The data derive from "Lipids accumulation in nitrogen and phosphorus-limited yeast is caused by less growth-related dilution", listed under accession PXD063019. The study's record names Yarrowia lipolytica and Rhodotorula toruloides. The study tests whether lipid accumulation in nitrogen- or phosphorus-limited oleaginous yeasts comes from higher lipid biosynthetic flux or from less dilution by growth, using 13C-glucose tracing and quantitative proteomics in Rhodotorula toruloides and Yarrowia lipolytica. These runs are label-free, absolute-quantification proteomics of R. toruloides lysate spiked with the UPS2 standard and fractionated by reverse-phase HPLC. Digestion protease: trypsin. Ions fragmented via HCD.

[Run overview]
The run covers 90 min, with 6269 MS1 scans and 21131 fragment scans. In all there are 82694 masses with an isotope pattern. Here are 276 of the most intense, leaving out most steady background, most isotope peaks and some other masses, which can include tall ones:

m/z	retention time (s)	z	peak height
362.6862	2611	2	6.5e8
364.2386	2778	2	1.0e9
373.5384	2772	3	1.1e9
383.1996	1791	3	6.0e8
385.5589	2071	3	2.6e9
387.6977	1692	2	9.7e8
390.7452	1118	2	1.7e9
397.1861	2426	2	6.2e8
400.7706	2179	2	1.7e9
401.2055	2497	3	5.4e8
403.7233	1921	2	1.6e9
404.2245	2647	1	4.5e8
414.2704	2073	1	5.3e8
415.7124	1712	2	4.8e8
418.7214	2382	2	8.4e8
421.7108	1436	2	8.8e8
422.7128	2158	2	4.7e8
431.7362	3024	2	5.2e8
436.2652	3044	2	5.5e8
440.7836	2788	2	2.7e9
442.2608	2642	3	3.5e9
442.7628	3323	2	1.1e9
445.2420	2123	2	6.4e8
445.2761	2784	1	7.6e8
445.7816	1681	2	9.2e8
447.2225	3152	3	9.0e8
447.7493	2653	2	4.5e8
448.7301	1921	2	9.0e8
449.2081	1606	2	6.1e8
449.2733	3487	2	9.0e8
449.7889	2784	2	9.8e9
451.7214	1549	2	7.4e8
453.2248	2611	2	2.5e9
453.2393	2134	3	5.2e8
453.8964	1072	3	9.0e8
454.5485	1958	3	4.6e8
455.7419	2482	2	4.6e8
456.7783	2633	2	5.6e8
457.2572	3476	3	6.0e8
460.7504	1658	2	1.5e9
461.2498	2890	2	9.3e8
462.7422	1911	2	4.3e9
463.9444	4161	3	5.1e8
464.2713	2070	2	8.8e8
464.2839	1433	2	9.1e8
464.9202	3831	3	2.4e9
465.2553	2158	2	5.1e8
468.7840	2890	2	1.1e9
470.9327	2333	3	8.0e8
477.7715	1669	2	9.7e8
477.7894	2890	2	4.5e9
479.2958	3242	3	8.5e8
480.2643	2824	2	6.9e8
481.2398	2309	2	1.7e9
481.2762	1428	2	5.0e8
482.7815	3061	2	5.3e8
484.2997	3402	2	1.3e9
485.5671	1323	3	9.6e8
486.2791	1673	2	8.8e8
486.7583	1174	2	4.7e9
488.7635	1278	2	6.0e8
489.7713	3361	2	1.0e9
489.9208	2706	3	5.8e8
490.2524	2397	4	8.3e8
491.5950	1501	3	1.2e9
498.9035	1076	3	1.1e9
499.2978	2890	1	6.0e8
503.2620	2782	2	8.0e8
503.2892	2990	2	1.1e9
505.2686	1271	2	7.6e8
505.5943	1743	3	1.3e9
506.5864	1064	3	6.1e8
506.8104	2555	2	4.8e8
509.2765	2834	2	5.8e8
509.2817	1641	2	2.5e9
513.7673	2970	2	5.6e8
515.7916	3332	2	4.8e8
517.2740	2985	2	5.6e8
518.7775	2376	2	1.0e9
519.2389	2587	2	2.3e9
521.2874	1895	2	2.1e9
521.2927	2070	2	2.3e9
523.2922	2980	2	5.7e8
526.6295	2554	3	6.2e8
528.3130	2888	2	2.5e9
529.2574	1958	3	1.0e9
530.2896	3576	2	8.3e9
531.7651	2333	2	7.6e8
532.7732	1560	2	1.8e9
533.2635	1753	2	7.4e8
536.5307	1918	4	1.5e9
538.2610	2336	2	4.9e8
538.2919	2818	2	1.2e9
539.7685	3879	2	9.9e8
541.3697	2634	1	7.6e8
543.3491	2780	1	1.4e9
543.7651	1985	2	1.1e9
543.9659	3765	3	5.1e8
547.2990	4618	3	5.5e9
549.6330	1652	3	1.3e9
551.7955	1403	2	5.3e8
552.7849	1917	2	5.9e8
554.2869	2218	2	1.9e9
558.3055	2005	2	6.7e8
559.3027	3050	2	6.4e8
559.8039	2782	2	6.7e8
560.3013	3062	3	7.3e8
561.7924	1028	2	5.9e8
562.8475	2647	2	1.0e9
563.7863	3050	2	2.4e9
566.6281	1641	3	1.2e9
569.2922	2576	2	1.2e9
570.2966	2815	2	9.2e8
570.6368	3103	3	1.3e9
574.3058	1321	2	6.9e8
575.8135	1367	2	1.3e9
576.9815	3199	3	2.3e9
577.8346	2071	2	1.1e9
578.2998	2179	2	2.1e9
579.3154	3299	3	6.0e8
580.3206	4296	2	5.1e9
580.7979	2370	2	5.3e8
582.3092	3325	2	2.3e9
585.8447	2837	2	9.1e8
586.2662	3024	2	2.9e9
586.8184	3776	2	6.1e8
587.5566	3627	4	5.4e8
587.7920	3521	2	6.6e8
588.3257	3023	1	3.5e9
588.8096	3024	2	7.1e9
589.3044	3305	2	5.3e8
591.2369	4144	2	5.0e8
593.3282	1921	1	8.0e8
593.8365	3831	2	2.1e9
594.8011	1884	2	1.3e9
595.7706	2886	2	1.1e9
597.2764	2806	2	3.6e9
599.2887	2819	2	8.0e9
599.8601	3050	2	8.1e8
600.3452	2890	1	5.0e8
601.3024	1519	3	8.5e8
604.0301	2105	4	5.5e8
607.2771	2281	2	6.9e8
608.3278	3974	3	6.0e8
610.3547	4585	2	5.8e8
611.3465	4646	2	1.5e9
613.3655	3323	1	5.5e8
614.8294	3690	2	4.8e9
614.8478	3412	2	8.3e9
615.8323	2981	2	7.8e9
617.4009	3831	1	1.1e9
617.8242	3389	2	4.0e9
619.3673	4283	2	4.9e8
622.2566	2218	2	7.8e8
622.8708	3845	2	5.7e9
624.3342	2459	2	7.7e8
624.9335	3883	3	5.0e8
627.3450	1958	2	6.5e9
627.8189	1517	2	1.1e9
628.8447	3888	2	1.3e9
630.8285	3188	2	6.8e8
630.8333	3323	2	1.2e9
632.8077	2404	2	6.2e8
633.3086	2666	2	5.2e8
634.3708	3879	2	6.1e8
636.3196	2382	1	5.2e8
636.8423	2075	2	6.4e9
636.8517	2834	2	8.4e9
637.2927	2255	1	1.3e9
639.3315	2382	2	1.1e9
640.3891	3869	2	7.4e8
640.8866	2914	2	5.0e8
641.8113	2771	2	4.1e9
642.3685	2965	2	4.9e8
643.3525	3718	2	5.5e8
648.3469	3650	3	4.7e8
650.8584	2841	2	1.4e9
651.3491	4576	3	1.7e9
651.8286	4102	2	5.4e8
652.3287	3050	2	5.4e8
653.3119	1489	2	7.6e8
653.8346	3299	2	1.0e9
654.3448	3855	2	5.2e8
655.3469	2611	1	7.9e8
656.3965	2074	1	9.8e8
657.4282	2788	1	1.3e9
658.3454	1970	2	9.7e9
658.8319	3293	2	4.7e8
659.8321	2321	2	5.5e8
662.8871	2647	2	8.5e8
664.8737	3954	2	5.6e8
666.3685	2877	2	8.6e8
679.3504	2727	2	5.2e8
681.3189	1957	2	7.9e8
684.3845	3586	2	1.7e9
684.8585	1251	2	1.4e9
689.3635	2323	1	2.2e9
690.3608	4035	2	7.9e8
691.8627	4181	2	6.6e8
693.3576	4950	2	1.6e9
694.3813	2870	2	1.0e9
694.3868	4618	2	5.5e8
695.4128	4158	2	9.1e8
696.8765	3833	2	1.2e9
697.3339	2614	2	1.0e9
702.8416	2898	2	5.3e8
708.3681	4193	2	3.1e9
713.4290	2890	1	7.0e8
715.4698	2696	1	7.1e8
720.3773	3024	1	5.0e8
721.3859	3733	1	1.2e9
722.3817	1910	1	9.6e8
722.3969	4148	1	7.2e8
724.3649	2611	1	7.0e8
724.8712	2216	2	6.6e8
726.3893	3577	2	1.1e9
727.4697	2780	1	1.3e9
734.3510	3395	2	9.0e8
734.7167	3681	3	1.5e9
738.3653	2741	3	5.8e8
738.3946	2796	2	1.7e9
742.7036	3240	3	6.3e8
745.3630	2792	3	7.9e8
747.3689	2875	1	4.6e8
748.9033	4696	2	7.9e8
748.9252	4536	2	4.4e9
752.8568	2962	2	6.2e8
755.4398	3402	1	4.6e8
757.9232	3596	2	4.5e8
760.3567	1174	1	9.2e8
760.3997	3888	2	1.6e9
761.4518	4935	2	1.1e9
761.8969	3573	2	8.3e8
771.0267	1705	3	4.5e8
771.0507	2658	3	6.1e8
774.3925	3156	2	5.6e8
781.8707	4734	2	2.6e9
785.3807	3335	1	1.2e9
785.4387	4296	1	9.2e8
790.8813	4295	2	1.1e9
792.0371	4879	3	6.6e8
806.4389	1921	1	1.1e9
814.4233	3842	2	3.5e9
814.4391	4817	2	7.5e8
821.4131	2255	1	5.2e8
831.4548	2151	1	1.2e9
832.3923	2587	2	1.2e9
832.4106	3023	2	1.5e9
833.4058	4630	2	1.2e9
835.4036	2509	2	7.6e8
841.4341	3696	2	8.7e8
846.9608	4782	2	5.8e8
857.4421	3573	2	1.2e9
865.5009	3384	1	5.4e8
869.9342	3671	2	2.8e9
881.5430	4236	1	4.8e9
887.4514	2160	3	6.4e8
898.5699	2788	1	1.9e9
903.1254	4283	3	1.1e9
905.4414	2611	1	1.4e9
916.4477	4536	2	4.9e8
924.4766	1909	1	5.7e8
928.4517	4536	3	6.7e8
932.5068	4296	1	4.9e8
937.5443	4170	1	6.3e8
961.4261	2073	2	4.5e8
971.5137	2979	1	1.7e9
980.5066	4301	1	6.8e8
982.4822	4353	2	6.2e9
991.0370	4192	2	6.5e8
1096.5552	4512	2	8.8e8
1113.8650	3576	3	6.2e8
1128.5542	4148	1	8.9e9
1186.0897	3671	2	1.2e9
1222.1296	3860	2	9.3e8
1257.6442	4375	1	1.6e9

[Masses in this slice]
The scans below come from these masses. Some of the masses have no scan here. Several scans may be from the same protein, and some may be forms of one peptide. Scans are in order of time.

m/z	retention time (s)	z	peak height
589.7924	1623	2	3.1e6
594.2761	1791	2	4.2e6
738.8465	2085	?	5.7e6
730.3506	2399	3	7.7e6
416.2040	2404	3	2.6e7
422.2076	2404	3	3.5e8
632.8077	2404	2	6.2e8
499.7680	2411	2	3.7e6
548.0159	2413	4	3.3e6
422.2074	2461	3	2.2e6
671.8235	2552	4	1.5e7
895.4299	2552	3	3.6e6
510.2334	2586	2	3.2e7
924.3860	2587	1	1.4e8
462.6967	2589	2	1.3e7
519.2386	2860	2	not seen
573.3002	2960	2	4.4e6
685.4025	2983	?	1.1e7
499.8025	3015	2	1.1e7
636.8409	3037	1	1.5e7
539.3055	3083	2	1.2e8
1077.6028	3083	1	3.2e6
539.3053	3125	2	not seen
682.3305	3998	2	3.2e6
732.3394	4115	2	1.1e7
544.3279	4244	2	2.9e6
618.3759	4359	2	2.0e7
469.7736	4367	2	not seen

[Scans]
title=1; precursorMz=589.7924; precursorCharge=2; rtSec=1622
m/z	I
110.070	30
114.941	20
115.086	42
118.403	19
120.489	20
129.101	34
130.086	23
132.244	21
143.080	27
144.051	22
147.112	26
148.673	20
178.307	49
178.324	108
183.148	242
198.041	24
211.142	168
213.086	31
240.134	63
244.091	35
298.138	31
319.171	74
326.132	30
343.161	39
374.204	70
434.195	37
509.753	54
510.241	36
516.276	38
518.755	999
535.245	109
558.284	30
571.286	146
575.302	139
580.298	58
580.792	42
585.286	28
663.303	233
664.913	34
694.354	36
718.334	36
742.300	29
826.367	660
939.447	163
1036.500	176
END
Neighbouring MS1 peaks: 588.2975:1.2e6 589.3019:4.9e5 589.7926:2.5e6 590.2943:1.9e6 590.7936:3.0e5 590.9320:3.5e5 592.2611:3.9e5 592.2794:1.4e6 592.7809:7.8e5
Candidate peptides:
* AAPLYQTDSGR [99%]
Peaks accounted for: y9²⁺ at 518.755 | y7 at 826.367 | int. PL-CO at 183.148 | y6 at 663.303 | y9 at 1036.500 | int. PL at 211.142 | y8 at 939.447 | y5 at 535.245 | y3 at 319.171 | int. PLY at 374.204 | b3 at 240.134 | y9-H2O²⁺ at 509.753 | precursor-H2O²⁺ at 580.792 | a2 at 115.086 | b5 at 516.276 | y4 at 434.195 | y9-NH3²⁺ at 510.241 | int. PLYQTD at 718.334 | b2 at 143.080

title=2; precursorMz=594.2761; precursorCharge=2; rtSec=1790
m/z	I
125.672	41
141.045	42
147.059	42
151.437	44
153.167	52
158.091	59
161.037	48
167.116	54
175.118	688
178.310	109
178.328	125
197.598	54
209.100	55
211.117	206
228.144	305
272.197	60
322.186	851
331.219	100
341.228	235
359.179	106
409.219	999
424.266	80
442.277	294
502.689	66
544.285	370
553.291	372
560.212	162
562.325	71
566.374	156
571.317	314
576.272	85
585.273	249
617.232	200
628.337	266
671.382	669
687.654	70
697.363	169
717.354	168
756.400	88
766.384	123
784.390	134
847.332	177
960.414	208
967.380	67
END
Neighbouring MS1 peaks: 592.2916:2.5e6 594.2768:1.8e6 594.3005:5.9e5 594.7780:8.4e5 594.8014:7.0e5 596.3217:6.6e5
Candidate peptides:
* ARLTEGC[+47.9847]SFR [90%]
Peaks accounted for: y3 at 409.219 | y2 at 322.186 | y1 at 175.118 | b5 at 571.317 | b2 at 228.144 | b4 at 442.277 | b6 at 628.337 | precursor-H2O²⁺ at 585.273 | b3 at 341.228 | y8 at 960.414 | b2-NH3 at 211.117 | y5 at 617.232 | y7 at 847.332 | y4 at 560.212 | b4-H2O at 424.266 | y1-NH3 at 158.091

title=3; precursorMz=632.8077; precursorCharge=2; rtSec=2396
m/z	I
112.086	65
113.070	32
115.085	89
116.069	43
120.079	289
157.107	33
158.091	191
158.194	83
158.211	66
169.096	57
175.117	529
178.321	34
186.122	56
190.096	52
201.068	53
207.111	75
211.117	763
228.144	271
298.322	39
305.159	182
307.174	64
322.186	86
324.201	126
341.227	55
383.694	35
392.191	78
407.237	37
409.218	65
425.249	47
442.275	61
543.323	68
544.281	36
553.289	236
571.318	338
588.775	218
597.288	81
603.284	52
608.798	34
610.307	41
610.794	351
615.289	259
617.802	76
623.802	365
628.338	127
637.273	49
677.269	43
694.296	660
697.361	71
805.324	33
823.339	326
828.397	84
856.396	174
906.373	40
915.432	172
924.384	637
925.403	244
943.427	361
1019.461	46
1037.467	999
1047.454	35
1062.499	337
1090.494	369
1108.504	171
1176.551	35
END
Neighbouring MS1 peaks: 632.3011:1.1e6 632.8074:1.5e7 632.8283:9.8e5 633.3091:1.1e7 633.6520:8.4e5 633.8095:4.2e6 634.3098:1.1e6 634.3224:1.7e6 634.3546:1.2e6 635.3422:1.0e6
Compared with scan 2, the neutral mass is about 77.06 Da heavier. Recurring here: that scan's b2, b3, b4, b5, b6, y1, y2 and y3. Moved by the same mass: that scan's y4 to 637.273, y5 to 694.296, y7 to 924.384, y8 to 1037.467.
Candidate peptides:
* ARLTEGC[+125.0477]SFR [99%]
Peaks accounted for: y8 at 1037.467 | b2-NH3 at 211.117 | y5 at 694.296 | y7 at 924.384 | y1 at 175.117 | b9 at 1090.494 | precursor-H2O²⁺ at 623.802 | b8 at 943.427 | b5 at 571.318 | a9 at 1062.499 | y6 at 823.339 | imm. F at 120.079 | b2 at 228.144 | y9-NH3²⁺ at 588.775 | y1-NH3 at 158.091 | y2-NH3 at 305.159 | b7 at 856.396 | a8 at 915.432 | b6 at 628.338 | b3-NH3 at 324.201 | y2 at 322.186 | a7 at 828.397 | y9²⁺ at 597.288 | y3-NH3 at 392.191 | a5 at 543.323 | imm. R-NH3 at 112.086 | y3 at 409.218 | b4 at 442.275 | b3 at 341.227 | y4 at 637.273 | b4-NH3 at 425.249 | y8-H2O at 1019.461 | y5-NH3 at 677.269 | y7-H2O at 906.373 | y9-NH3 at 1176.551 | y1-H2O at 157.107 | y6-H2O at 805.324

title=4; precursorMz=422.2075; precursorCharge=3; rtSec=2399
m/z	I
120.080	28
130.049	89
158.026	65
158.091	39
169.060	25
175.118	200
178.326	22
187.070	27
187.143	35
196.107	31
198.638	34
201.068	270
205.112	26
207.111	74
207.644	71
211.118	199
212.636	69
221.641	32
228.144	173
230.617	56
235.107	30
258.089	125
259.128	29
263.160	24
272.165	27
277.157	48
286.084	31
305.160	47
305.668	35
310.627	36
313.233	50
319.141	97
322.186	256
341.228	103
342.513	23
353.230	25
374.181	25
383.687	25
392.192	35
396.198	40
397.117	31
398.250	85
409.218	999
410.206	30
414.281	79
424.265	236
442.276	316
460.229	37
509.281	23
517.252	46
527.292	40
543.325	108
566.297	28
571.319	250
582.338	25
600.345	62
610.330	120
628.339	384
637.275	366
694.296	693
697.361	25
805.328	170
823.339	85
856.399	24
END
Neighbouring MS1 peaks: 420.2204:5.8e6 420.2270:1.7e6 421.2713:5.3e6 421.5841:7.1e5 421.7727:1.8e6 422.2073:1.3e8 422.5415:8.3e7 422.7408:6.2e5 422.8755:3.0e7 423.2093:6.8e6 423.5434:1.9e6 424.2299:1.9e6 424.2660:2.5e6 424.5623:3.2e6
The same neutral mass as scan 3, at another charge and at about the same time. The peaks in common include that scan's b6, b7, y1, y2, y3, y4, y5 and y6.
Candidate peptides:
* ARLTEGC[+125.0477]SFR [99%]
Peaks accounted for: y3 at 409.218 | y5 at 694.296 | b6 at 628.339 | y4 at 637.275 | b4 at 442.276 | y2 at 322.186 | b5 at 571.319 | b4-H2O at 424.265 | y1 at 175.118 | b2-NH3 at 211.118 | b2 at 228.144 | y6-H2O at 805.328 | int. GC[+125.0477]-CO at 258.089 | b6-H2O at 610.330 | a5 at 543.325 | b3 at 341.228 | y4²⁺ at 319.141 | y6 at 823.339 | a4 at 414.281 | int. SF-CO at 207.111 | b4-H2O²⁺ at 212.636 | a6 at 600.345 | a3 at 313.233 | b5-H2O²⁺ at 277.157 | y2-NH3 at 305.160 | y1-NH3 at 158.091 | y4-NH3²⁺ at 310.627 | b6-H2O²⁺ at 305.668 | y3-NH3 at 392.192 | b4²⁺ at 221.641 | int. GC[+125.0477] at 286.084 | y3-H2O²⁺ at 196.107 | int. SF at 235.107 | imm. F at 120.080 | int. EG at 187.070 | y3²⁺ at 205.112 | int. EG-H2O at 169.060 | b7 at 856.399

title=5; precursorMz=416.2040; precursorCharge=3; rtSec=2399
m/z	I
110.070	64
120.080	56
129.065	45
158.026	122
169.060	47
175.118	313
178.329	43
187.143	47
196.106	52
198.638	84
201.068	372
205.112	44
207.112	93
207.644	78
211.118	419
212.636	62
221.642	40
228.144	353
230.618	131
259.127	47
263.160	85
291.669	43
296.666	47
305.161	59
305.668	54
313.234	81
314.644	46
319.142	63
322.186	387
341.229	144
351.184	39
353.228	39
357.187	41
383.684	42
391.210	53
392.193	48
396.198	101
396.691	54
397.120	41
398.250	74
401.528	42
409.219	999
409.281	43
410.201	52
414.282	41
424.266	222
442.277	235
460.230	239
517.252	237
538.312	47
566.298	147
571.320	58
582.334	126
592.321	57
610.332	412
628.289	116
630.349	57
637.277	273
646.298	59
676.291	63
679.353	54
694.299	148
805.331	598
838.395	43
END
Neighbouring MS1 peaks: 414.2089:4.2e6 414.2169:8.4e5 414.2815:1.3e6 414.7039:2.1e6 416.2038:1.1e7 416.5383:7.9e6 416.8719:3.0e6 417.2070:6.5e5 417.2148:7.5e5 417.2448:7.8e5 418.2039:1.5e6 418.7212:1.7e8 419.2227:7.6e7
Relative to scan 4, the neutral mass is about 18.01 Da lighter. Recurring here: that scan's b4²⁺, y1, y2, y3, y3²⁺, y4, y4²⁺ and y5. Shifted by that mass: that scan's b6 to 610.332, b7 to 838.395, y6 to 805.331.
Candidate peptides:
* ARLTE[-18.0106]GC[+125.0477]SFR [85%]
* ARLT[-18.0106]EGC[+125.0477]SFR [5%]
Positional isomers that this scan does not fully resolve.
Peaks accounted for, taking the likeliest candidate: y3 at 409.219 | y6 at 805.331 | b2-NH3 at 211.118 | b6 at 610.332 | y2 at 322.186 | b2 at 228.144 | y1 at 175.118 | y4 at 637.277 | b4 at 442.277 | b4-H2O at 424.266 | y5 at 694.299 | b3 at 341.229 | a6 at 582.334 | a3 at 313.234 | y4²⁺ at 319.142 | y5-H2O at 676.291 | b4-H2O²⁺ at 212.636 | y2-NH3 at 305.161 | b6-H2O at 592.321 | imm. F at 120.080 | b6²⁺ at 305.668 | y3-H2O at 391.210 | y3-H2O²⁺ at 196.106 | precursor-H2O³⁺ at 410.201 | y3-NH3 at 392.193 | int. E[-18.0106]G at 169.060 | b6-H2O²⁺ at 296.666 | y3²⁺ at 205.112 | b7 at 838.395 | int. E[-18.0106]GC[+125.0477] at 397.120 | a4 at 414.282 | b4²⁺ at 221.642

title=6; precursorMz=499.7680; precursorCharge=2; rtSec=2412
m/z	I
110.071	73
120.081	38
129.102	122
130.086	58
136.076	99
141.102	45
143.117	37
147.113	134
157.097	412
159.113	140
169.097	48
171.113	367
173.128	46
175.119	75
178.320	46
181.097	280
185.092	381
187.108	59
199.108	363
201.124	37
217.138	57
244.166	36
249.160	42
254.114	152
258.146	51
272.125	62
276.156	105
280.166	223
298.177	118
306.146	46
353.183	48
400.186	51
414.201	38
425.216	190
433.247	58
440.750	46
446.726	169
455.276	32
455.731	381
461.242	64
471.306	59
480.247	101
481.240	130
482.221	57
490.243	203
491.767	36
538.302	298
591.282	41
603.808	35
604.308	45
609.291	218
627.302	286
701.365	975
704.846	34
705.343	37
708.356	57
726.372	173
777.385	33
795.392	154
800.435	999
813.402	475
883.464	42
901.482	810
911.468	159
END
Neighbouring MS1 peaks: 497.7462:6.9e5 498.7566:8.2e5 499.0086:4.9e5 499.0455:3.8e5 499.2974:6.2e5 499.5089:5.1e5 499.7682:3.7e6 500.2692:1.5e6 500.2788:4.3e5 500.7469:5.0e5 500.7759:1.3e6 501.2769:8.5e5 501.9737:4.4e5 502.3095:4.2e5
Candidate peptides:
* PTVYIYSR [99%]
Peaks accounted for: y6 at 800.435 | y5 at 701.365 | y7 at 901.482 | a2 at 171.113 | b2 at 199.108 | y4 at 538.302 | b2-H2O at 181.097 | b3-H2O at 280.166 | y3 at 425.216 | b3 at 298.177 | imm. Y at 136.076 | y1 at 175.119 | b4 at 461.242 | a4 at 433.247 | int. TV-CO at 173.128 | y7-H2O at 883.464 | int. TV at 201.124

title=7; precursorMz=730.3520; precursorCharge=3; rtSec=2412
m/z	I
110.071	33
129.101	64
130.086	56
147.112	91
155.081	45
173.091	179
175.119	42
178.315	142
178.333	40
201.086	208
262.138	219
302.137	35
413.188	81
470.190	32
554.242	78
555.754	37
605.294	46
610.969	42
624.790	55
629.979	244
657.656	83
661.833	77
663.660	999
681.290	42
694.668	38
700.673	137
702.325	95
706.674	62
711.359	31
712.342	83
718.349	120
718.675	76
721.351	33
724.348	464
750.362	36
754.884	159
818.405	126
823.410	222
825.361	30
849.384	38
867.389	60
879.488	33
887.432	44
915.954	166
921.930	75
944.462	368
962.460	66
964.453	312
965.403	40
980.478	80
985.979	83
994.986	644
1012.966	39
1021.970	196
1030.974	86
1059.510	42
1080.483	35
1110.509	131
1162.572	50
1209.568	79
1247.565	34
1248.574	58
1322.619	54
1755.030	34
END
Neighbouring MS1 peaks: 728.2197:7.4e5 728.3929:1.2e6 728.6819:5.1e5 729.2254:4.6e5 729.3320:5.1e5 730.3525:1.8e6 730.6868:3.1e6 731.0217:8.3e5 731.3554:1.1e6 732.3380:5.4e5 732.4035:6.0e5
Candidate peptides:
* AETGGQHSVIVGIDRDYEDK [99%]
Peaks accounted for: y18³⁺ at 663.660 | y18²⁺ at 994.986 | precursor-H2O³⁺ at 724.348 | y17²⁺ at 944.462 | b18²⁺ at 964.453 | y17³⁺ at 629.979 | y14²⁺ at 823.410 | y2 at 262.138 | b2 at 201.086 | b19²⁺ at 1021.970 | a2 at 173.091 | y16²⁺ at 915.954 | y13²⁺ at 754.884 | y9 at 1110.509 | b16²⁺ at 818.405 | y1 at 147.112 | y18-H2O²⁺ at 985.979 | y6²⁺ at 413.188 | b10 at 980.478 | y10 at 1209.568 | y4 at 554.242 | y11²⁺ at 661.833 | b10-H2O at 962.460 | y1-H2O at 129.101 | y19³⁺ at 706.674 | b9 at 867.389 | y1-NH3 at 130.086 | y10²⁺ at 605.294 | y15²⁺ at 887.432 | b7 at 681.290 | y19²⁺ at 1059.510 | b19-H2O²⁺ at 1012.966 | b9-H2O at 849.384 | y9²⁺ at 555.754 | b3 at 302.137 | imm. H at 110.071 | y12²⁺ at 711.359 | y6 at 825.361

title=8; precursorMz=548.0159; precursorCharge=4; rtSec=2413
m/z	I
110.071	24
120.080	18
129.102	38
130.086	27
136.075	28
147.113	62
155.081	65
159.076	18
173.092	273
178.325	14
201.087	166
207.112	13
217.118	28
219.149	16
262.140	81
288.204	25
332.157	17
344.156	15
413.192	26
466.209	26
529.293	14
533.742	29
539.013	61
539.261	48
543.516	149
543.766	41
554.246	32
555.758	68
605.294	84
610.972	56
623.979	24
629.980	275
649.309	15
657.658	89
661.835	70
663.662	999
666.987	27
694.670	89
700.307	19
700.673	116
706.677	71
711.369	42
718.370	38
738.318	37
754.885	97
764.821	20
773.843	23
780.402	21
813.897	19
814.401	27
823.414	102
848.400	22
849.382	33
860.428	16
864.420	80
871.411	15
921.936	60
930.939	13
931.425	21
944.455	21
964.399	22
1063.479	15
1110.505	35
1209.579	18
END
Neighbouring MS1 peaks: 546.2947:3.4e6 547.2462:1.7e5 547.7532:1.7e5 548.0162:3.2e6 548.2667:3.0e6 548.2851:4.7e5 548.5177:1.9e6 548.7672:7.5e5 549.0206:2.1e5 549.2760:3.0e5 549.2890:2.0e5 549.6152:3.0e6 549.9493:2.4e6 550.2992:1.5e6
Same neutral mass as scan 7, at another charge and at about the same time. The peaks in common include scan 7's y10²⁺, y11²⁺, y12²⁺, y13²⁺, y14²⁺, y17³⁺, y18³⁺ and y19³⁺.
Candidate peptides:
* AETGGQHSVIVGIDRDYEDK [99%]
Peaks accounted for: y18³⁺ at 663.662 | y17³⁺ at 629.980 | a2 at 173.092 | b2 at 201.087 | precursor-H2O⁴⁺ at 543.516 | y14²⁺ at 823.414 | y13²⁺ at 754.885 | y10²⁺ at 605.294 | y2 at 262.140 | y19³⁺ at 706.677 | y11²⁺ at 661.835 | y9²⁺ at 555.758 | y1 at 147.113 | y16³⁺ at 610.972 | y12²⁺ at 711.369 | precursor-NH3⁴⁺ at 543.766 | y1-H2O at 129.102 | y9 at 1110.505 | b9-H2O at 849.382 | y4 at 554.246 | imm. Y at 136.075 | y14-H2O²⁺ at 814.401 | y1-NH3 at 130.086 | y6²⁺ at 413.192 | imm. H at 110.071 | int. TG at 159.076 | y10 at 1209.579 | int. TGGQ at 344.156

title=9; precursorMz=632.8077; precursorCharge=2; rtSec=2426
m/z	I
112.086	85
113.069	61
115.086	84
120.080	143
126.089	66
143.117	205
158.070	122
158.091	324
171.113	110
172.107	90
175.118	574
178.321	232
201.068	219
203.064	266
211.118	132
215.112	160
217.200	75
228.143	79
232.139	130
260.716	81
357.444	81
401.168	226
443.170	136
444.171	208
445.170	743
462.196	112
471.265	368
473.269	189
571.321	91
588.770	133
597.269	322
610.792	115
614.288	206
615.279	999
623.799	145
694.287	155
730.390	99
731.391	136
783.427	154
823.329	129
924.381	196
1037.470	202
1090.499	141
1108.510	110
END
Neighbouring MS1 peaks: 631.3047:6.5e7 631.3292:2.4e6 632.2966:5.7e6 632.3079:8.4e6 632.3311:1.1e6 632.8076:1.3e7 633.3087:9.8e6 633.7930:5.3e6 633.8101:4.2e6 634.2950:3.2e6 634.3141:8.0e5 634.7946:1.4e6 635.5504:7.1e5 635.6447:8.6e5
Same precursor as scan 3 and at about the same time. Shared peaks include scan 3's b2, b5, b9, y1, y5, y6, y7 and y8.
Candidate peptides:
* ARLTEGC[+125.0477]SFR [99%]
Peaks accounted for: y1 at 175.118 | y1-NH3 at 158.091 | y8 at 1037.470 | y7 at 924.381 | y5 at 694.287 | precursor-H2O²⁺ at 623.799 | imm. F at 120.080 | b9 at 1090.499 | y9-NH3²⁺ at 588.770 | b2-NH3 at 211.118 | y6 at 823.329 | b5 at 571.321 | imm. R-NH3 at 112.086 | b2 at 228.143

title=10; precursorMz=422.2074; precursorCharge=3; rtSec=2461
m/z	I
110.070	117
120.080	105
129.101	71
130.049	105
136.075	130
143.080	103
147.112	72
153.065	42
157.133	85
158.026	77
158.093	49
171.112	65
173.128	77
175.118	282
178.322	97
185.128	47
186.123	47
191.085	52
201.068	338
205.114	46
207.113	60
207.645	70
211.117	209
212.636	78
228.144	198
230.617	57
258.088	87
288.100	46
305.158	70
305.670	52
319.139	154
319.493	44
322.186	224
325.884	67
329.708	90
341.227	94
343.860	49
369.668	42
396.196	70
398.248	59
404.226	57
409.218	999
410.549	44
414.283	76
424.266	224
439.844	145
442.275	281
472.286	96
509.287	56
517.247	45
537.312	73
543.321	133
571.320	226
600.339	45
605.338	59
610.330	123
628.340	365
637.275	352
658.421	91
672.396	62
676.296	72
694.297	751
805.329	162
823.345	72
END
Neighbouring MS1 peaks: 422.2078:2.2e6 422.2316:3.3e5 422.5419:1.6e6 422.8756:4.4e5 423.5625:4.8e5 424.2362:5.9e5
The same precursor as scan 4. Recurring here: scan 4's y1, y2, y3, y3²⁺, y4, y4²⁺, y5 and y6.
Candidate peptides:
* ARLTEGC[+125.0477]SFR [99%]
Peaks accounted for: y3 at 409.218 | y5 at 694.297 | b6 at 628.340 | y4 at 637.275 | y1 at 175.118 | b4 at 442.275 | b5 at 571.320 | y2 at 322.186 | b4-H2O at 424.266 | b2-NH3 at 211.117 | b2 at 228.144 | y6-H2O at 805.329 | y4²⁺ at 319.139 | a5 at 543.321 | b6-H2O at 610.330 | imm. F at 120.080 | b3 at 341.227 | b4-H2O²⁺ at 212.636 | a4 at 414.283 | y5-H2O at 676.296 | y6 at 823.345 | y2-NH3 at 305.158 | b6-H2O²⁺ at 305.670 | y1-NH3 at 158.093 | y3²⁺ at 205.114

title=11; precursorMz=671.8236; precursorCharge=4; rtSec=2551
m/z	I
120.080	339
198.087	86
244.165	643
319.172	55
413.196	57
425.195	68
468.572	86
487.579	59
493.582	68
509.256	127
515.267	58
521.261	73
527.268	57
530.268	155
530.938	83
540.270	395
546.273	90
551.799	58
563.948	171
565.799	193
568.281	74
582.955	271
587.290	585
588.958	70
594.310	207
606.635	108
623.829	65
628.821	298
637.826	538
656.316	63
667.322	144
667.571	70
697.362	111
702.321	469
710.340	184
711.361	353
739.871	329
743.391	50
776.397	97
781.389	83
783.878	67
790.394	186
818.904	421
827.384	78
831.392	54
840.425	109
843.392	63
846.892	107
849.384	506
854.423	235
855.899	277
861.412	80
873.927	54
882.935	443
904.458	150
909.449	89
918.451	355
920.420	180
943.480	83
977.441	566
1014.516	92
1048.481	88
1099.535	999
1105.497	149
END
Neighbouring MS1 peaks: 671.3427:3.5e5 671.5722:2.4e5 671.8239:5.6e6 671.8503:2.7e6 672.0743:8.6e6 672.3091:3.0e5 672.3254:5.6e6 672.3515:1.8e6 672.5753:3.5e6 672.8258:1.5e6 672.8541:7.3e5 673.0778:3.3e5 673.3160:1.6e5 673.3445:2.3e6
Candidate peptides:
* RARPTSSSSSIGSFGTGAGAFDGPNGSR [99%]
Peaks accounted for: y6 at 587.290 | y10 at 977.441 | b13²⁺ at 637.826 | y8 at 849.384 | y7 at 702.321 | b19²⁺ at 882.935 | b17²⁺ at 818.904 | b20²⁺ at 918.451 | b14²⁺ at 711.361 | imm. F at 120.080 | b15²⁺ at 739.871 | b13-H2O²⁺ at 628.821 | b18²⁺ at 854.423 | b12²⁺ at 594.310 | b11²⁺ at 565.799 | b16²⁺ at 790.394 | y9 at 920.420 | y5 at 530.268 | y12 at 1105.497 | precursor-H2O⁴⁺ at 667.322 | b10²⁺ at 509.256 | b17³⁺ at 546.273 | b20-H2O²⁺ at 909.449 | y11 at 1048.481 | b16-H2O²⁺ at 781.389 | b19³⁺ at 588.958 | precursor-NH3⁴⁺ at 667.571 | b15³⁺ at 493.582 | y8²⁺ at 425.195 | y27³⁺ at 843.392 | b16³⁺ at 527.268 | y3 at 319.172 | b19-H2O²⁺ at 873.927

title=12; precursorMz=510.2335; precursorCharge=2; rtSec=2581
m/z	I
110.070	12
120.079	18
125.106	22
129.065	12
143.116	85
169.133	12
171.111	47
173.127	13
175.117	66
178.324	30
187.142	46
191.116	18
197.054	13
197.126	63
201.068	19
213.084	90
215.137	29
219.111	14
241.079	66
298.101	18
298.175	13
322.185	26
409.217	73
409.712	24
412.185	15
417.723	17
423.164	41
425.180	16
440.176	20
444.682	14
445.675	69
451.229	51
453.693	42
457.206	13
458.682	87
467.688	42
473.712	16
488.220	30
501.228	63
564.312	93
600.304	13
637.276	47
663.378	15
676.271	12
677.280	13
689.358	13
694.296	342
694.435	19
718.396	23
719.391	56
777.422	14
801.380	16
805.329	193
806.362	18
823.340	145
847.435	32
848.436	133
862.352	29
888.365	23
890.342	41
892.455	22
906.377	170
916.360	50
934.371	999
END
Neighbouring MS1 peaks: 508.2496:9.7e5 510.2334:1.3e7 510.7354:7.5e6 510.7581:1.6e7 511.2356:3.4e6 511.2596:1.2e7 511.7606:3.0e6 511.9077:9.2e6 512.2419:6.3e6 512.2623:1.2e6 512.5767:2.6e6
Relative to scan 5, this peptide measures about 227.14 Da lighter. Recurring here: scan 5's y1, y2, y3, y4 and y5.
Candidate peptides:
* LT[-18.0106]EGC[+125.0477]SFR [85%]
* LTE[-18.0106]GC[+125.0477]SFR [5%]
Positional isomers that this scan does not fully resolve.
Peaks accounted for, taking the likeliest candidate: y5 at 694.296 | y6-H2O at 805.329 | y7 at 906.377 | y6 at 823.340 | y3 at 409.217 | y1 at 175.117 | precursor-H2O²⁺ at 501.228 | b2 at 197.126 | y4 at 637.276 | y7²⁺ at 453.693 | y2 at 322.185 | y7-H2O at 888.365 | imm. F at 120.079 | y7-H2O²⁺ at 444.682 | y5-NH3 at 677.280 | a3 at 298.175 | a2 at 169.133

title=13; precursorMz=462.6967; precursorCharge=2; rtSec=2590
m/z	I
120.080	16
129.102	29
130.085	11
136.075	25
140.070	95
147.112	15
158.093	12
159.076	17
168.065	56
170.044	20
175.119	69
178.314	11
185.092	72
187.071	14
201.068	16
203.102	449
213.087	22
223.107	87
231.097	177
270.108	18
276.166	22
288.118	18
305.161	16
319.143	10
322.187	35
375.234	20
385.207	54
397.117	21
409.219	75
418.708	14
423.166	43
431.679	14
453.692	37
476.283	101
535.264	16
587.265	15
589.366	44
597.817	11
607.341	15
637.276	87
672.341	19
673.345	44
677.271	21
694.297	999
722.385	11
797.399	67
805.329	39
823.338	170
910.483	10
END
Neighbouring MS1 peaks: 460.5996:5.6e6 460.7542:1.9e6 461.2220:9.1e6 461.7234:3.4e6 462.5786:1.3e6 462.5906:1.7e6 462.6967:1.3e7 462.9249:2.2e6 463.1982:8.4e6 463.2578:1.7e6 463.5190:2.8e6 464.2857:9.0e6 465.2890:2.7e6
Compared with scan 10, this peptide measures about 340.22 Da lighter. Shared peaks include scan 10's y1, y2, y3, y4, y4²⁺, y5 and y6. Moved by the same mass: that scan's b5 to 231.097 (b2 here), b6 to 288.118 (b3 here).
Candidate peptides:
* TEGC[+125.0477]SFR [99%]
Peaks accounted for: y5 at 694.297 | a2 at 203.102 | b2 at 231.097 | y6 at 823.338 | y4 at 637.276 | y3 at 409.219 | y1 at 175.119 | y6-H2O at 805.329 | precursor-H2O²⁺ at 453.692 | y2 at 322.187 | b2-H2O at 213.087 | y5-NH3 at 677.271 | b3-H2O at 270.108 | b3 at 288.118 | int. EG-CO at 159.076 | imm. F at 120.080 | y2-NH3 at 305.161 | int. EG at 187.071 | y1-NH3 at 158.093 | y4²⁺ at 319.143

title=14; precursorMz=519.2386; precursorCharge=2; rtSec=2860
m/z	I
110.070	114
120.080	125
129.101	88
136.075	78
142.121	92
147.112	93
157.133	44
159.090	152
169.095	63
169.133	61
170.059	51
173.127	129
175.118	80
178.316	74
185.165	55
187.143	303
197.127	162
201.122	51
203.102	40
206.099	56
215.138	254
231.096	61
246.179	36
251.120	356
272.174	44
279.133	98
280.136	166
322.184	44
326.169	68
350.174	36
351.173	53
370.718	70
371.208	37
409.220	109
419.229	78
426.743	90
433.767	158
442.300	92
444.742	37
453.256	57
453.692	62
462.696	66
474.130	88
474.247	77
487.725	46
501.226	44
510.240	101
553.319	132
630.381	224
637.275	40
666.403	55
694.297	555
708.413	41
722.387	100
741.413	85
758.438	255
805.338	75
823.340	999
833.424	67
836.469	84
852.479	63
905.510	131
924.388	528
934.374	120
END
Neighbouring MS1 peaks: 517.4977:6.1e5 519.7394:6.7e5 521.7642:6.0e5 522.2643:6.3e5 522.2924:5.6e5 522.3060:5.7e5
Compared with scan 12, the neutral mass is about 18.01 Da heavier. The peaks in common include scan 12's y1, y2, y3, y4, y5 and y6. Moved by the same mass, divided by the ion's charge: that scan's b2 to 215.138, y7 to 924.388, y7²⁺ to 462.696.
Candidate peptides:
* LTEGC[+125.0477]SFR [99%]
Peaks accounted for: y6 at 823.340 | y5 at 694.297 | y7 at 924.388 | a2 at 187.143 | b2 at 215.138 | b2-H2O at 197.127 | imm. F at 120.080 | y3 at 409.220 | precursor-H2O²⁺ at 510.240 | y1 at 175.118 | y6-H2O at 805.338 | b3-H2O at 326.169 | y7²⁺ at 462.696 | y7-H2O²⁺ at 453.692 | int. TE at 231.096 | y2 at 322.184 | int. TE-CO at 203.102 | y4 at 637.275

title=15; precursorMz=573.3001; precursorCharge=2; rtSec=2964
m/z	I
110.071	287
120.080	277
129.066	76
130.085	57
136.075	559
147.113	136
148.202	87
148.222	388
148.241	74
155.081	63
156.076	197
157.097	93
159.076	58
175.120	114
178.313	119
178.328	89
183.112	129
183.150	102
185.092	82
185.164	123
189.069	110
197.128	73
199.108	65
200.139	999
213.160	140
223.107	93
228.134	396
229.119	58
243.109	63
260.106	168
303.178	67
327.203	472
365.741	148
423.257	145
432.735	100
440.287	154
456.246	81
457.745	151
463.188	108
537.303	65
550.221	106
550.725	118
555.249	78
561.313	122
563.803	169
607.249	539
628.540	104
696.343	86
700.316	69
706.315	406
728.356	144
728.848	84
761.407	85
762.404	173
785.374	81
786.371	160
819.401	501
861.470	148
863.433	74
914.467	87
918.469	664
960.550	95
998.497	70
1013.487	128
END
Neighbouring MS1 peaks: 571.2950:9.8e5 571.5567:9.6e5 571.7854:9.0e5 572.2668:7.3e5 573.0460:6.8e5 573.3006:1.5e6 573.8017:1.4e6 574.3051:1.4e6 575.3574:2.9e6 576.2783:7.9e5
Candidate peptides:
* NIVLVGSGSYH [99%]
Peaks accounted for: a2 at 200.139 | y9 at 918.469 | imm. Y at 136.075 | y6 at 607.249 | y8 at 819.401 | b3 at 327.203 | y7 at 706.315 | b2 at 228.134 | imm. H at 110.071 | y1 at 156.076 | b4 at 440.287 | b4-NH3 at 423.257 | int. IV at 213.160 | int. IV-CO at 185.164 | y5 at 550.221 | int. VG at 157.097

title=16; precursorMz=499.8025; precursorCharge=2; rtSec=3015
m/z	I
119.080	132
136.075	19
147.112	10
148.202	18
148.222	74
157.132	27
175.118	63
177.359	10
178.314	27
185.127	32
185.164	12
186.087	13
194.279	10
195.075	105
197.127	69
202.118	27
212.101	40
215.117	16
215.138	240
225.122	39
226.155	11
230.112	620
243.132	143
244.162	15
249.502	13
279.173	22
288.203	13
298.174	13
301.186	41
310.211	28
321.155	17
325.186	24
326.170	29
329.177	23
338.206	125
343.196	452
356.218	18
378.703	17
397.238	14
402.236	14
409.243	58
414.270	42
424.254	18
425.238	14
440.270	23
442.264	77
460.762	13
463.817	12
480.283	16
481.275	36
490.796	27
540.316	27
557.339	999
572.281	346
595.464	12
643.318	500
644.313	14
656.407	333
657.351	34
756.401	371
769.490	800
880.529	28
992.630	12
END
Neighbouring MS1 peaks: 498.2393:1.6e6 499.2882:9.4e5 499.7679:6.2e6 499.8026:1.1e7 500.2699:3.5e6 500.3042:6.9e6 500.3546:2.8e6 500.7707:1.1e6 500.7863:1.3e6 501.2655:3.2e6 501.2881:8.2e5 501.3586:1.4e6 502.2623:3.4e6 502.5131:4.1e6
Candidate peptides:
* TQLVPTALR [95%]
Peaks accounted for: y5 at 557.339 | y7 at 769.490 | b2 at 230.112 | b3 at 343.196 | y6 at 656.407 | b4 at 442.264 | int. VP at 197.127 | y1 at 175.118 | a4 at 414.270 | b2-H2O at 212.101 | int. AL at 185.127 | b3-NH3 at 326.170 | y8-NH3 at 880.529 | int. LVP at 310.211 | a2 at 202.118 | int. AL-CO at 157.132 | precursor-H2O²⁺ at 490.796 | y5-NH3 at 540.316 | b3-H2O at 325.186 | y8-H2O²⁺ at 440.270 | y5²⁺ at 279.173 | b4-H2O at 424.254 | b4-NH3 at 425.238 | y2 at 288.203 | int. VPT at 298.174

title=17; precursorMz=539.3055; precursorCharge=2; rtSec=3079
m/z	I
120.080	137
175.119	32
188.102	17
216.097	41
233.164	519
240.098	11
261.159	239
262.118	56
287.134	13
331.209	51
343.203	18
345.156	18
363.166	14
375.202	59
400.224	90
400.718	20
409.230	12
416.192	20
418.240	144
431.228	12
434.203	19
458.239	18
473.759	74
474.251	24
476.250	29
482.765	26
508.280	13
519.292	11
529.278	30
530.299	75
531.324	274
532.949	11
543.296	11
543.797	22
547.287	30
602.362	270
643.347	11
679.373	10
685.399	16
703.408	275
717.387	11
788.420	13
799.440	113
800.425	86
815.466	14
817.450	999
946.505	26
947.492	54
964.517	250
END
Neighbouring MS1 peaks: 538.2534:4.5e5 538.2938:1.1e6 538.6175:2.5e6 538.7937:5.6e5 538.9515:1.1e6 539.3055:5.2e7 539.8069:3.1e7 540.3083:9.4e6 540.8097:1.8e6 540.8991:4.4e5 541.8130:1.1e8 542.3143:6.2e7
Candidate peptides:
* IFNTALSGVR [99%]
Peaks accounted for: y8 at 817.450 | a2 at 233.164 | y7 at 703.408 | y5 at 531.324 | y6 at 602.362 | y9 at 964.517 | b2 at 261.159 | y4 at 418.240 | imm. F at 120.080 | y8-H2O at 799.440 | y8-NH3 at 800.425 | precursor-H2O²⁺ at 530.299 | y9-H2O²⁺ at 473.759 | b3 at 375.202 | int. FN at 262.118 | y9-NH3 at 947.492 | y3 at 331.209 | int. NT at 216.097 | y1 at 175.119 | b5-H2O at 529.278 | b5 at 547.287 | b4 at 476.250 | y9-H2O at 946.505 | y9²⁺ at 482.765 | y9-NH3²⁺ at 474.251 | y8-NH3²⁺ at 400.718 | int. FNTA at 434.203 | int. FNT-H2O at 345.156 | y7-H2O²⁺ at 343.203 | b4-H2O at 458.239 | int. NT-CO at 188.102 | y7-H2O at 685.399 | int. FNT at 363.166 | int. NTA at 287.134 | y8²⁺ at 409.230 | b6-NH3 at 643.347 | a5 at 519.292

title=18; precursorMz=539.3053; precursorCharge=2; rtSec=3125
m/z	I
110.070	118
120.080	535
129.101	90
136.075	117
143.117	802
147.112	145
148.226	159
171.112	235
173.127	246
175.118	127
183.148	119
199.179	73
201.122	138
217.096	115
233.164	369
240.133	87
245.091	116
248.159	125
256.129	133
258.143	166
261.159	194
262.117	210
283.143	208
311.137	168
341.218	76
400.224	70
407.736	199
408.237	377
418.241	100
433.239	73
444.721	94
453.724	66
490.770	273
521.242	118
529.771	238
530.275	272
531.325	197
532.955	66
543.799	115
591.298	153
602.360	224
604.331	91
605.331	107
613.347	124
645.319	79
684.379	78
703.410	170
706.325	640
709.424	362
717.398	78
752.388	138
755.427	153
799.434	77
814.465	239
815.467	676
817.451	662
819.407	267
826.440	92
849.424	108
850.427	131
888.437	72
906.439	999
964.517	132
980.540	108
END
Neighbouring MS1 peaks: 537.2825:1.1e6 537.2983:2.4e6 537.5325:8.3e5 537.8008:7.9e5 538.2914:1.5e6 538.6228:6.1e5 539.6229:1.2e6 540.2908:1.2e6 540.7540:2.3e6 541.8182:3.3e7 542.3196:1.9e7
Same precursor as scan 17. The peaks in common include scan 17's b2, y1, y4, y5, y6, y7, y8 and y9.
Candidate peptides:
* IFNTALSGVR [99%]
Peaks accounted for: y8 at 817.451 | imm. F at 120.080 | a2 at 233.164 | y6 at 602.360 | y5 at 531.325 | b2 at 261.159 | y7 at 703.410 | int. LSG at 258.143 | y9 at 964.517 | y1 at 175.118 | y4 at 418.241 | int. LSG-H2O at 240.133 | y8-H2O at 799.434 | y4-H2O at 400.224

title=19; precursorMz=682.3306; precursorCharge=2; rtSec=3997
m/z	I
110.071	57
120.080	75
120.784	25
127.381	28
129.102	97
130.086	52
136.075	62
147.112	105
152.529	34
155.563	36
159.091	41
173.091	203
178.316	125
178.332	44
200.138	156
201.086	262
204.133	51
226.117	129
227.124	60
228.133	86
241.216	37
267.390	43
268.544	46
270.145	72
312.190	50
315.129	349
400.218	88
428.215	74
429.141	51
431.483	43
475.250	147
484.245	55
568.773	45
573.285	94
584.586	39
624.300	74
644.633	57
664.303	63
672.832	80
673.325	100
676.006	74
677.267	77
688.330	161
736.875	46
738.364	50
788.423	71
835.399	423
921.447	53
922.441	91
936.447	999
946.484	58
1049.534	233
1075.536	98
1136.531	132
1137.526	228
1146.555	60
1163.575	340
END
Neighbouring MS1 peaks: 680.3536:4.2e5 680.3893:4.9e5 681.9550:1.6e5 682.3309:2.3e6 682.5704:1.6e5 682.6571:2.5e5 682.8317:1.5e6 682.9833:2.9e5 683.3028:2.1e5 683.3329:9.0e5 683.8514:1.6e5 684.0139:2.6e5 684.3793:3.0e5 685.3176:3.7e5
Candidate peptides:
* AENLTFC[+125.0477]EAIK [99%]
Peaks accounted for: y7 at 936.447 | y6 at 835.399 | b3 at 315.129 | y9 at 1163.575 | b2 at 201.086 | y8 at 1049.534 | a2 at 173.091 | y5 at 688.330 | int. NL-CO at 200.138 | y1 at 147.112 | precursor-H2O²⁺ at 673.325 | y1-H2O at 129.102 | y9-H2O²⁺ at 573.285 | a4 at 400.218 | int. NL at 228.133 | imm. F at 120.080 | b4 at 428.215 | y9-NH3 at 1146.555 | y1-NH3 at 130.086 | int. C[+125.0477]EA at 429.141

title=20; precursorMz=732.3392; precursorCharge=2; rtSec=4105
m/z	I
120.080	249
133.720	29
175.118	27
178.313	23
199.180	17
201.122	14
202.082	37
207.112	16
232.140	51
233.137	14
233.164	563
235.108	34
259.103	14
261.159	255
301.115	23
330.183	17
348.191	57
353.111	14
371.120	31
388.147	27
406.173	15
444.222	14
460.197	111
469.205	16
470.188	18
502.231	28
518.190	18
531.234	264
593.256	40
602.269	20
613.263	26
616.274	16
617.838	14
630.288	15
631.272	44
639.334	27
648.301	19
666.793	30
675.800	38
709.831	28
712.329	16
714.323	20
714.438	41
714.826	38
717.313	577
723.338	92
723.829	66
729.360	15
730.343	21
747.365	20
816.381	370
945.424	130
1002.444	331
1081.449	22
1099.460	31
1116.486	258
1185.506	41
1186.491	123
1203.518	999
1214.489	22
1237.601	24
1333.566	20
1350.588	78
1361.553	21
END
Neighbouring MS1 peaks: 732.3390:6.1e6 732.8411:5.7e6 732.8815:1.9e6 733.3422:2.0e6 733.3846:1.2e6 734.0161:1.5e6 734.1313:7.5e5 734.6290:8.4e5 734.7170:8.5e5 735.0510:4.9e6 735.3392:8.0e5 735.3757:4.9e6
Candidate peptides:
* LFSNGEVWAC[+125.0477]GR [99%]
Peaks accounted for: y10 at 1203.518 | y5 at 717.313 | a2 at 233.164 | y6 at 816.381 | y8 at 1002.444 | y4 at 531.234 | y9 at 1116.486 | b2 at 261.159 | imm. F at 120.080 | y7 at 945.424 | y10-NH3 at 1186.491 | y3 at 460.197 | precursor-H2O²⁺ at 723.338 | y11 at 1350.588 | precursor-NH3²⁺ at 723.829 | b3 at 348.191 | y2 at 232.140 | b6-NH3 at 631.272 | y10-H2O at 1185.506 | y10-H2O²⁺ at 593.256 | y11²⁺ at 675.800 | int. SN at 202.082 | int. FS at 235.108 | y9-NH3 at 1099.460 | y11-H2O²⁺ at 666.793 | b5-NH3 at 502.231 | int. SNGE at 388.147 | y1 at 175.118 | int. NGE at 301.115 | b7-NH3 at 730.343 | y11-NH3 at 1333.566 | y10²⁺ at 602.269 | b7 at 747.365 | b6 at 648.301 | b3-H2O at 330.183 | int. FS-CO at 207.112 | b7-H2O at 729.360 | b6-H2O at 630.288 | int. FSNG at 406.173 | int. SNG at 259.103 | b4-H2O at 444.222

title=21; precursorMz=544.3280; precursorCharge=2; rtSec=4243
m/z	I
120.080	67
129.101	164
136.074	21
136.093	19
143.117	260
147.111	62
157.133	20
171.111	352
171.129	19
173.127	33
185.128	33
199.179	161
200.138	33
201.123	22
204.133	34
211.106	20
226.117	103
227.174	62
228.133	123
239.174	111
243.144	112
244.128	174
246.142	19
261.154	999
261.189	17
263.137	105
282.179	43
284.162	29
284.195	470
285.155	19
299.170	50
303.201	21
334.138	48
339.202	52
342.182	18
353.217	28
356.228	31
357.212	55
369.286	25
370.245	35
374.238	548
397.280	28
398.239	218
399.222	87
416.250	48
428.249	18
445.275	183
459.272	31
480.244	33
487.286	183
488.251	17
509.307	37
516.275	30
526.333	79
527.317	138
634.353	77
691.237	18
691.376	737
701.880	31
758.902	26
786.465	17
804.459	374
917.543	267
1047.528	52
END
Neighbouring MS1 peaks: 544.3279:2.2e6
Candidate peptides:
* VALIGFPSVGK [75%]
* AVLIGFPSVGK [10%]
Another sequence also explains some of the peaks.
Peaks accounted for, taking the likeliest candidate: y7 at 691.376 | b3 at 284.195 | y8 at 804.459 | b2 at 171.111 | y9 at 917.543 | a2 at 143.117 | y5 at 487.286 | int. SVG at 244.128 | y1-H2O at 129.101 | int. LI-CO at 199.179 | int. SVG-H2O at 226.117 | y6 at 634.353 | imm. F at 120.080 | int. LI at 227.174 | y1 at 147.111 | y2 at 204.133 | int. AL at 185.128 | y9²⁺ at 459.272 | b4 at 397.280 | a4 at 369.286 | y3 at 303.201 | int. AL-CO at 157.133

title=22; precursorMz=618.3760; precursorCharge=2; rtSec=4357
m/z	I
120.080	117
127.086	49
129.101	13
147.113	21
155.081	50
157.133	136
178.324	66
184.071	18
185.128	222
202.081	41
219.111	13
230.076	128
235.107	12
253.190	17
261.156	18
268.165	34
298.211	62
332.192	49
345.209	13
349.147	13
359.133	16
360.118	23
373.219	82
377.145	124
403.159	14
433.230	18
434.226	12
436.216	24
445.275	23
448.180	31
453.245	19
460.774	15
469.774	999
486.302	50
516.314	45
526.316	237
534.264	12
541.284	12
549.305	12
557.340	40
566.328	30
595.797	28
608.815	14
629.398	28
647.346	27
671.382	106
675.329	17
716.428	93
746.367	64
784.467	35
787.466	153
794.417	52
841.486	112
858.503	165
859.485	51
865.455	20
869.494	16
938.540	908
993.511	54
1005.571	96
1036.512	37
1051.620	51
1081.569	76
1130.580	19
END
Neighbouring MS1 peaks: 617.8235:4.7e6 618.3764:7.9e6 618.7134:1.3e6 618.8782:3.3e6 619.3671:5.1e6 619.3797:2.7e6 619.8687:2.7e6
Candidate peptides:
* AIIPGLNALPTR [99%]
Peaks accounted for: y9²⁺ at 469.774 | y9 at 938.540 | y10²⁺ at 526.316 | b2 at 185.128 | a2 at 157.133 | y8 at 841.486 | y6 at 671.382 | y3 at 373.219 | b3 at 298.211 | y10 at 1051.620 | y4 at 486.302 | int. PG at 155.081 | int. PG-CO at 127.086 | y5 at 557.340 | y7 at 784.467 | int. IPG at 268.165 | int. PGLNAL at 566.328 | int. PGLNA at 453.245
Probably co-isolated: NDFAASLAIANK [z=2] - y1 at 147.113 | b2 at 230.076 | y2 at 261.156 | y3 at 332.192 | b3 at 377.145 | y4 at 445.275 | b4 at 448.180 | y5 at 516.314 | y6 at 629.398 | y7 at 716.428 | y8 at 787.466 | y9 at 858.503 | y10 at 1005.571

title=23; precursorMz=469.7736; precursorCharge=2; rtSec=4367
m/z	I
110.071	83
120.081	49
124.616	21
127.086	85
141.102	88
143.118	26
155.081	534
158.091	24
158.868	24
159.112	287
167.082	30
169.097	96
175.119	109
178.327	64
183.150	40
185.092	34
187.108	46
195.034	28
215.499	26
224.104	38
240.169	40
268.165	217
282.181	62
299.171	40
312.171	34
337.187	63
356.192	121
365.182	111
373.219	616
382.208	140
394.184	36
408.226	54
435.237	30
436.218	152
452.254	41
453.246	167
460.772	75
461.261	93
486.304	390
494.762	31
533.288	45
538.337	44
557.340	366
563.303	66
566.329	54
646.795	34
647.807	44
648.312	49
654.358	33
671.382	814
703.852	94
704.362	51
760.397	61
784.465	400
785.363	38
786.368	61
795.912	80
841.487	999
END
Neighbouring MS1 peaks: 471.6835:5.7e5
Relative to scan 22, the neutral mass is about 297.20 Da lighter. Shared peaks include scan 22's y3, y4, y5, y6, y7 and y8.
Candidate peptides:
* PGLNALPTR [99%]
Peaks accounted for: y8 at 841.487 | y6 at 671.382 | y3 at 373.219 | b2 at 155.081 | y7 at 784.465 | y4 at 486.304 | y5 at 557.340 | b3 at 268.165 | b5 at 453.246 | b5-NH3 at 436.218 | b4 at 382.208 | y3-NH3 at 356.192 | b4-NH3 at 365.182 | y1 at 175.119 | precursor-NH3²⁺ at 461.261 | a2 at 127.086 | precursor-H2O²⁺ at 460.772 | int. ALP at 282.181 | b6 at 566.329 | a6 at 538.337 | a3 at 240.169 | int. LNA at 299.171 | y6-NH3 at 654.358 | b5-H2O at 435.237 | y1-NH3 at 158.091

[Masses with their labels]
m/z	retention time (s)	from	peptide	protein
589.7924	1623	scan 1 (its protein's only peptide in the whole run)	AAPLYQTDSGR	6-phosphofructo-2-kinase-domain containing protein (A0A2T0A4Q3) (rests on one peptide)
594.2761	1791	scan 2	ARLTEGC[+47.9847]SFR	40S ribosomal protein S27 (A0A2T0A997)
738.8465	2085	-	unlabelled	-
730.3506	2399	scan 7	AETGGQHSVIVGIDRDYEDK	BY PROTMAP: gi|472585495|gb|EMS23049.1| regulator of chromosome condensation [Rhodosporidium toruloides NP11] gi|647399391|emb|CDR44129.1| RHTO0S09e00232g1_1 [Rhodosporidium toruloides] (A0A0K3CM03)
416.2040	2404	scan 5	ARLTE[-18.0106]GC[+125.0477]SFR (site uncertain)	40S ribosomal protein S27 (A0A2T0A997)
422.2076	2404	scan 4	ARLTEGC[+125.0477]SFR	40S ribosomal protein S27 (A0A2T0A997)
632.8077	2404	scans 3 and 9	ARLTEGC[+125.0477]SFR	40S ribosomal protein S27 (A0A2T0A997)
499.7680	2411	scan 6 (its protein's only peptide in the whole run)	PTVYIYSR	CAF1B/HIR1 beta-propeller domain-containing protein (A0A2T0A1S0) (rests on one peptide)
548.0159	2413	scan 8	AETGGQHSVIVGIDRDYEDK	BY PROTMAP: gi|472585495|gb|EMS23049.1| regulator of chromosome condensation [Rhodosporidium toruloides NP11] gi|647399391|emb|CDR44129.1| RHTO0S09e00232g1_1 [Rhodosporidium toruloides] (A0A0K3CM03)
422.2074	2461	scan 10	ARLTEGC[+125.0477]SFR	40S ribosomal protein S27 (A0A2T0A997)
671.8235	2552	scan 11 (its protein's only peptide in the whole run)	RARPTSSSSSIGSFGTGAGAFDGPNGSR	mRNA-capping enzyme subunit beta (A0A0K3CMJ2) (rests on one peptide)
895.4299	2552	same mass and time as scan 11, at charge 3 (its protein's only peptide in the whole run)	RARPTSSSSSIGSFGTGAGAFDGPNGSR	mRNA-capping enzyme subunit beta (A0A0K3CMJ2) (rests on one peptide)
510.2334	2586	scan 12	LT[-18.0106]EGC[+125.0477]SFR (site uncertain)	40S ribosomal protein S27 (A0A2T0A997)
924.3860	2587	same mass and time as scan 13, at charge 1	TEGC[+125.0477]SFR	40S ribosomal protein S27 (A0A2T0A997)
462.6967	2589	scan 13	TEGC[+125.0477]SFR	40S ribosomal protein S27 (A0A2T0A997)
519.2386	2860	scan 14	LTEGC[+125.0477]SFR	40S ribosomal protein S27 (A0A2T0A997)
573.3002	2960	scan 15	NIVLVGSGSYH	BY PROTMAP: gi|472585495|gb|EMS23049.1| regulator of chromosome condensation [Rhodosporidium toruloides NP11] gi|647399391|emb|CDR44129.1| RHTO0S09e00232g1_1 [Rhodosporidium toruloides] (A0A0K3CM03)
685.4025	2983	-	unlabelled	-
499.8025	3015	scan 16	TQLVPTALR	BY PROTMAP: gi|472585495|gb|EMS23049.1| regulator of chromosome condensation [Rhodosporidium toruloides NP11] gi|647399391|emb|CDR44129.1| RHTO0S09e00232g1_1 [Rhodosporidium toruloides] (A0A0K3CM03)
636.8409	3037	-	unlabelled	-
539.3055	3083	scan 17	IFNTALSGVR	BY PROTMAP: gi|472585495|gb|EMS23049.1| regulator of chromosome condensation [Rhodosporidium toruloides NP11] gi|647399391|emb|CDR44129.1| RHTO0S09e00232g1_1 [Rhodosporidium toruloides] (A0A0K3CM03)
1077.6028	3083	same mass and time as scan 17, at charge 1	IFNTALSGVR	BY PROTMAP: gi|472585495|gb|EMS23049.1| regulator of chromosome condensation [Rhodosporidium toruloides NP11] gi|647399391|emb|CDR44129.1| RHTO0S09e00232g1_1 [Rhodosporidium toruloides] (A0A0K3CM03)
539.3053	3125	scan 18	IFNTALSGVR	BY PROTMAP: gi|472585495|gb|EMS23049.1| regulator of chromosome condensation [Rhodosporidium toruloides NP11] gi|647399391|emb|CDR44129.1| RHTO0S09e00232g1_1 [Rhodosporidium toruloides] (A0A0K3CM03)
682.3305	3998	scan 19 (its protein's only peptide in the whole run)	AENLTFC[+125.0477]EAIK	Zinc finger Mcm10/DnaG-type domain-containing protein (A0A2S9ZZ15) (rests on one peptide)
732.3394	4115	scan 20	LFSNGEVWAC[+125.0477]GR	BY PROTMAP: gi|472585495|gb|EMS23049.1| regulator of chromosome condensation [Rhodosporidium toruloides NP11] gi|647399391|emb|CDR44129.1| RHTO0S09e00232g1_1 [Rhodosporidium toruloides] (A0A0K3CM03)
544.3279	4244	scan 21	VALIGFPSVGK (uncertain)	-
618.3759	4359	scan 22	AIIPGLNALPTR	BY PROTMAP: gi|472585495|gb|EMS23049.1| regulator of chromosome condensation [Rhodosporidium toruloides NP11] gi|647399391|emb|CDR44129.1| RHTO0S09e00232g1_1 [Rhodosporidium toruloides] (A0A0K3CM03)
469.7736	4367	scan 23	PGLNALPTR	BY PROTMAP: gi|472585495|gb|EMS23049.1| regulator of chromosome condensation [Rhodosporidium toruloides NP11] gi|647399391|emb|CDR44129.1| RHTO0S09e00232g1_1 [Rhodosporidium toruloides] (A0A0K3CM03)

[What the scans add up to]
- Scans 2, 3, 4, 5, 9, 10, 12, 13 and 14: 3 peptides of 40S ribosomal protein S27 (AAT19DRAFT_14937, A0A2T0A997). These scans cover residues 75-84 of its 87 residues.
- Scans 7, 8, 15, 16, 17, 18, 20, 22 and 23: 7 peptides of BY PROTMAP: gi|472585495|gb|EMS23049.1| regulator of chromosome condensation [Rhodosporidium toruloides NP11] gi|647399391|emb|CDR44129.1| RHTO0S09e00232g1_1 [Rhodosporidium toruloides] (FGENESH: predicted gene_11.330, A0A0K3CM03). These scans cover residues 118-129, 310-318, 377-387, 453-464, 624-633 and 637-656 of its 722 residues.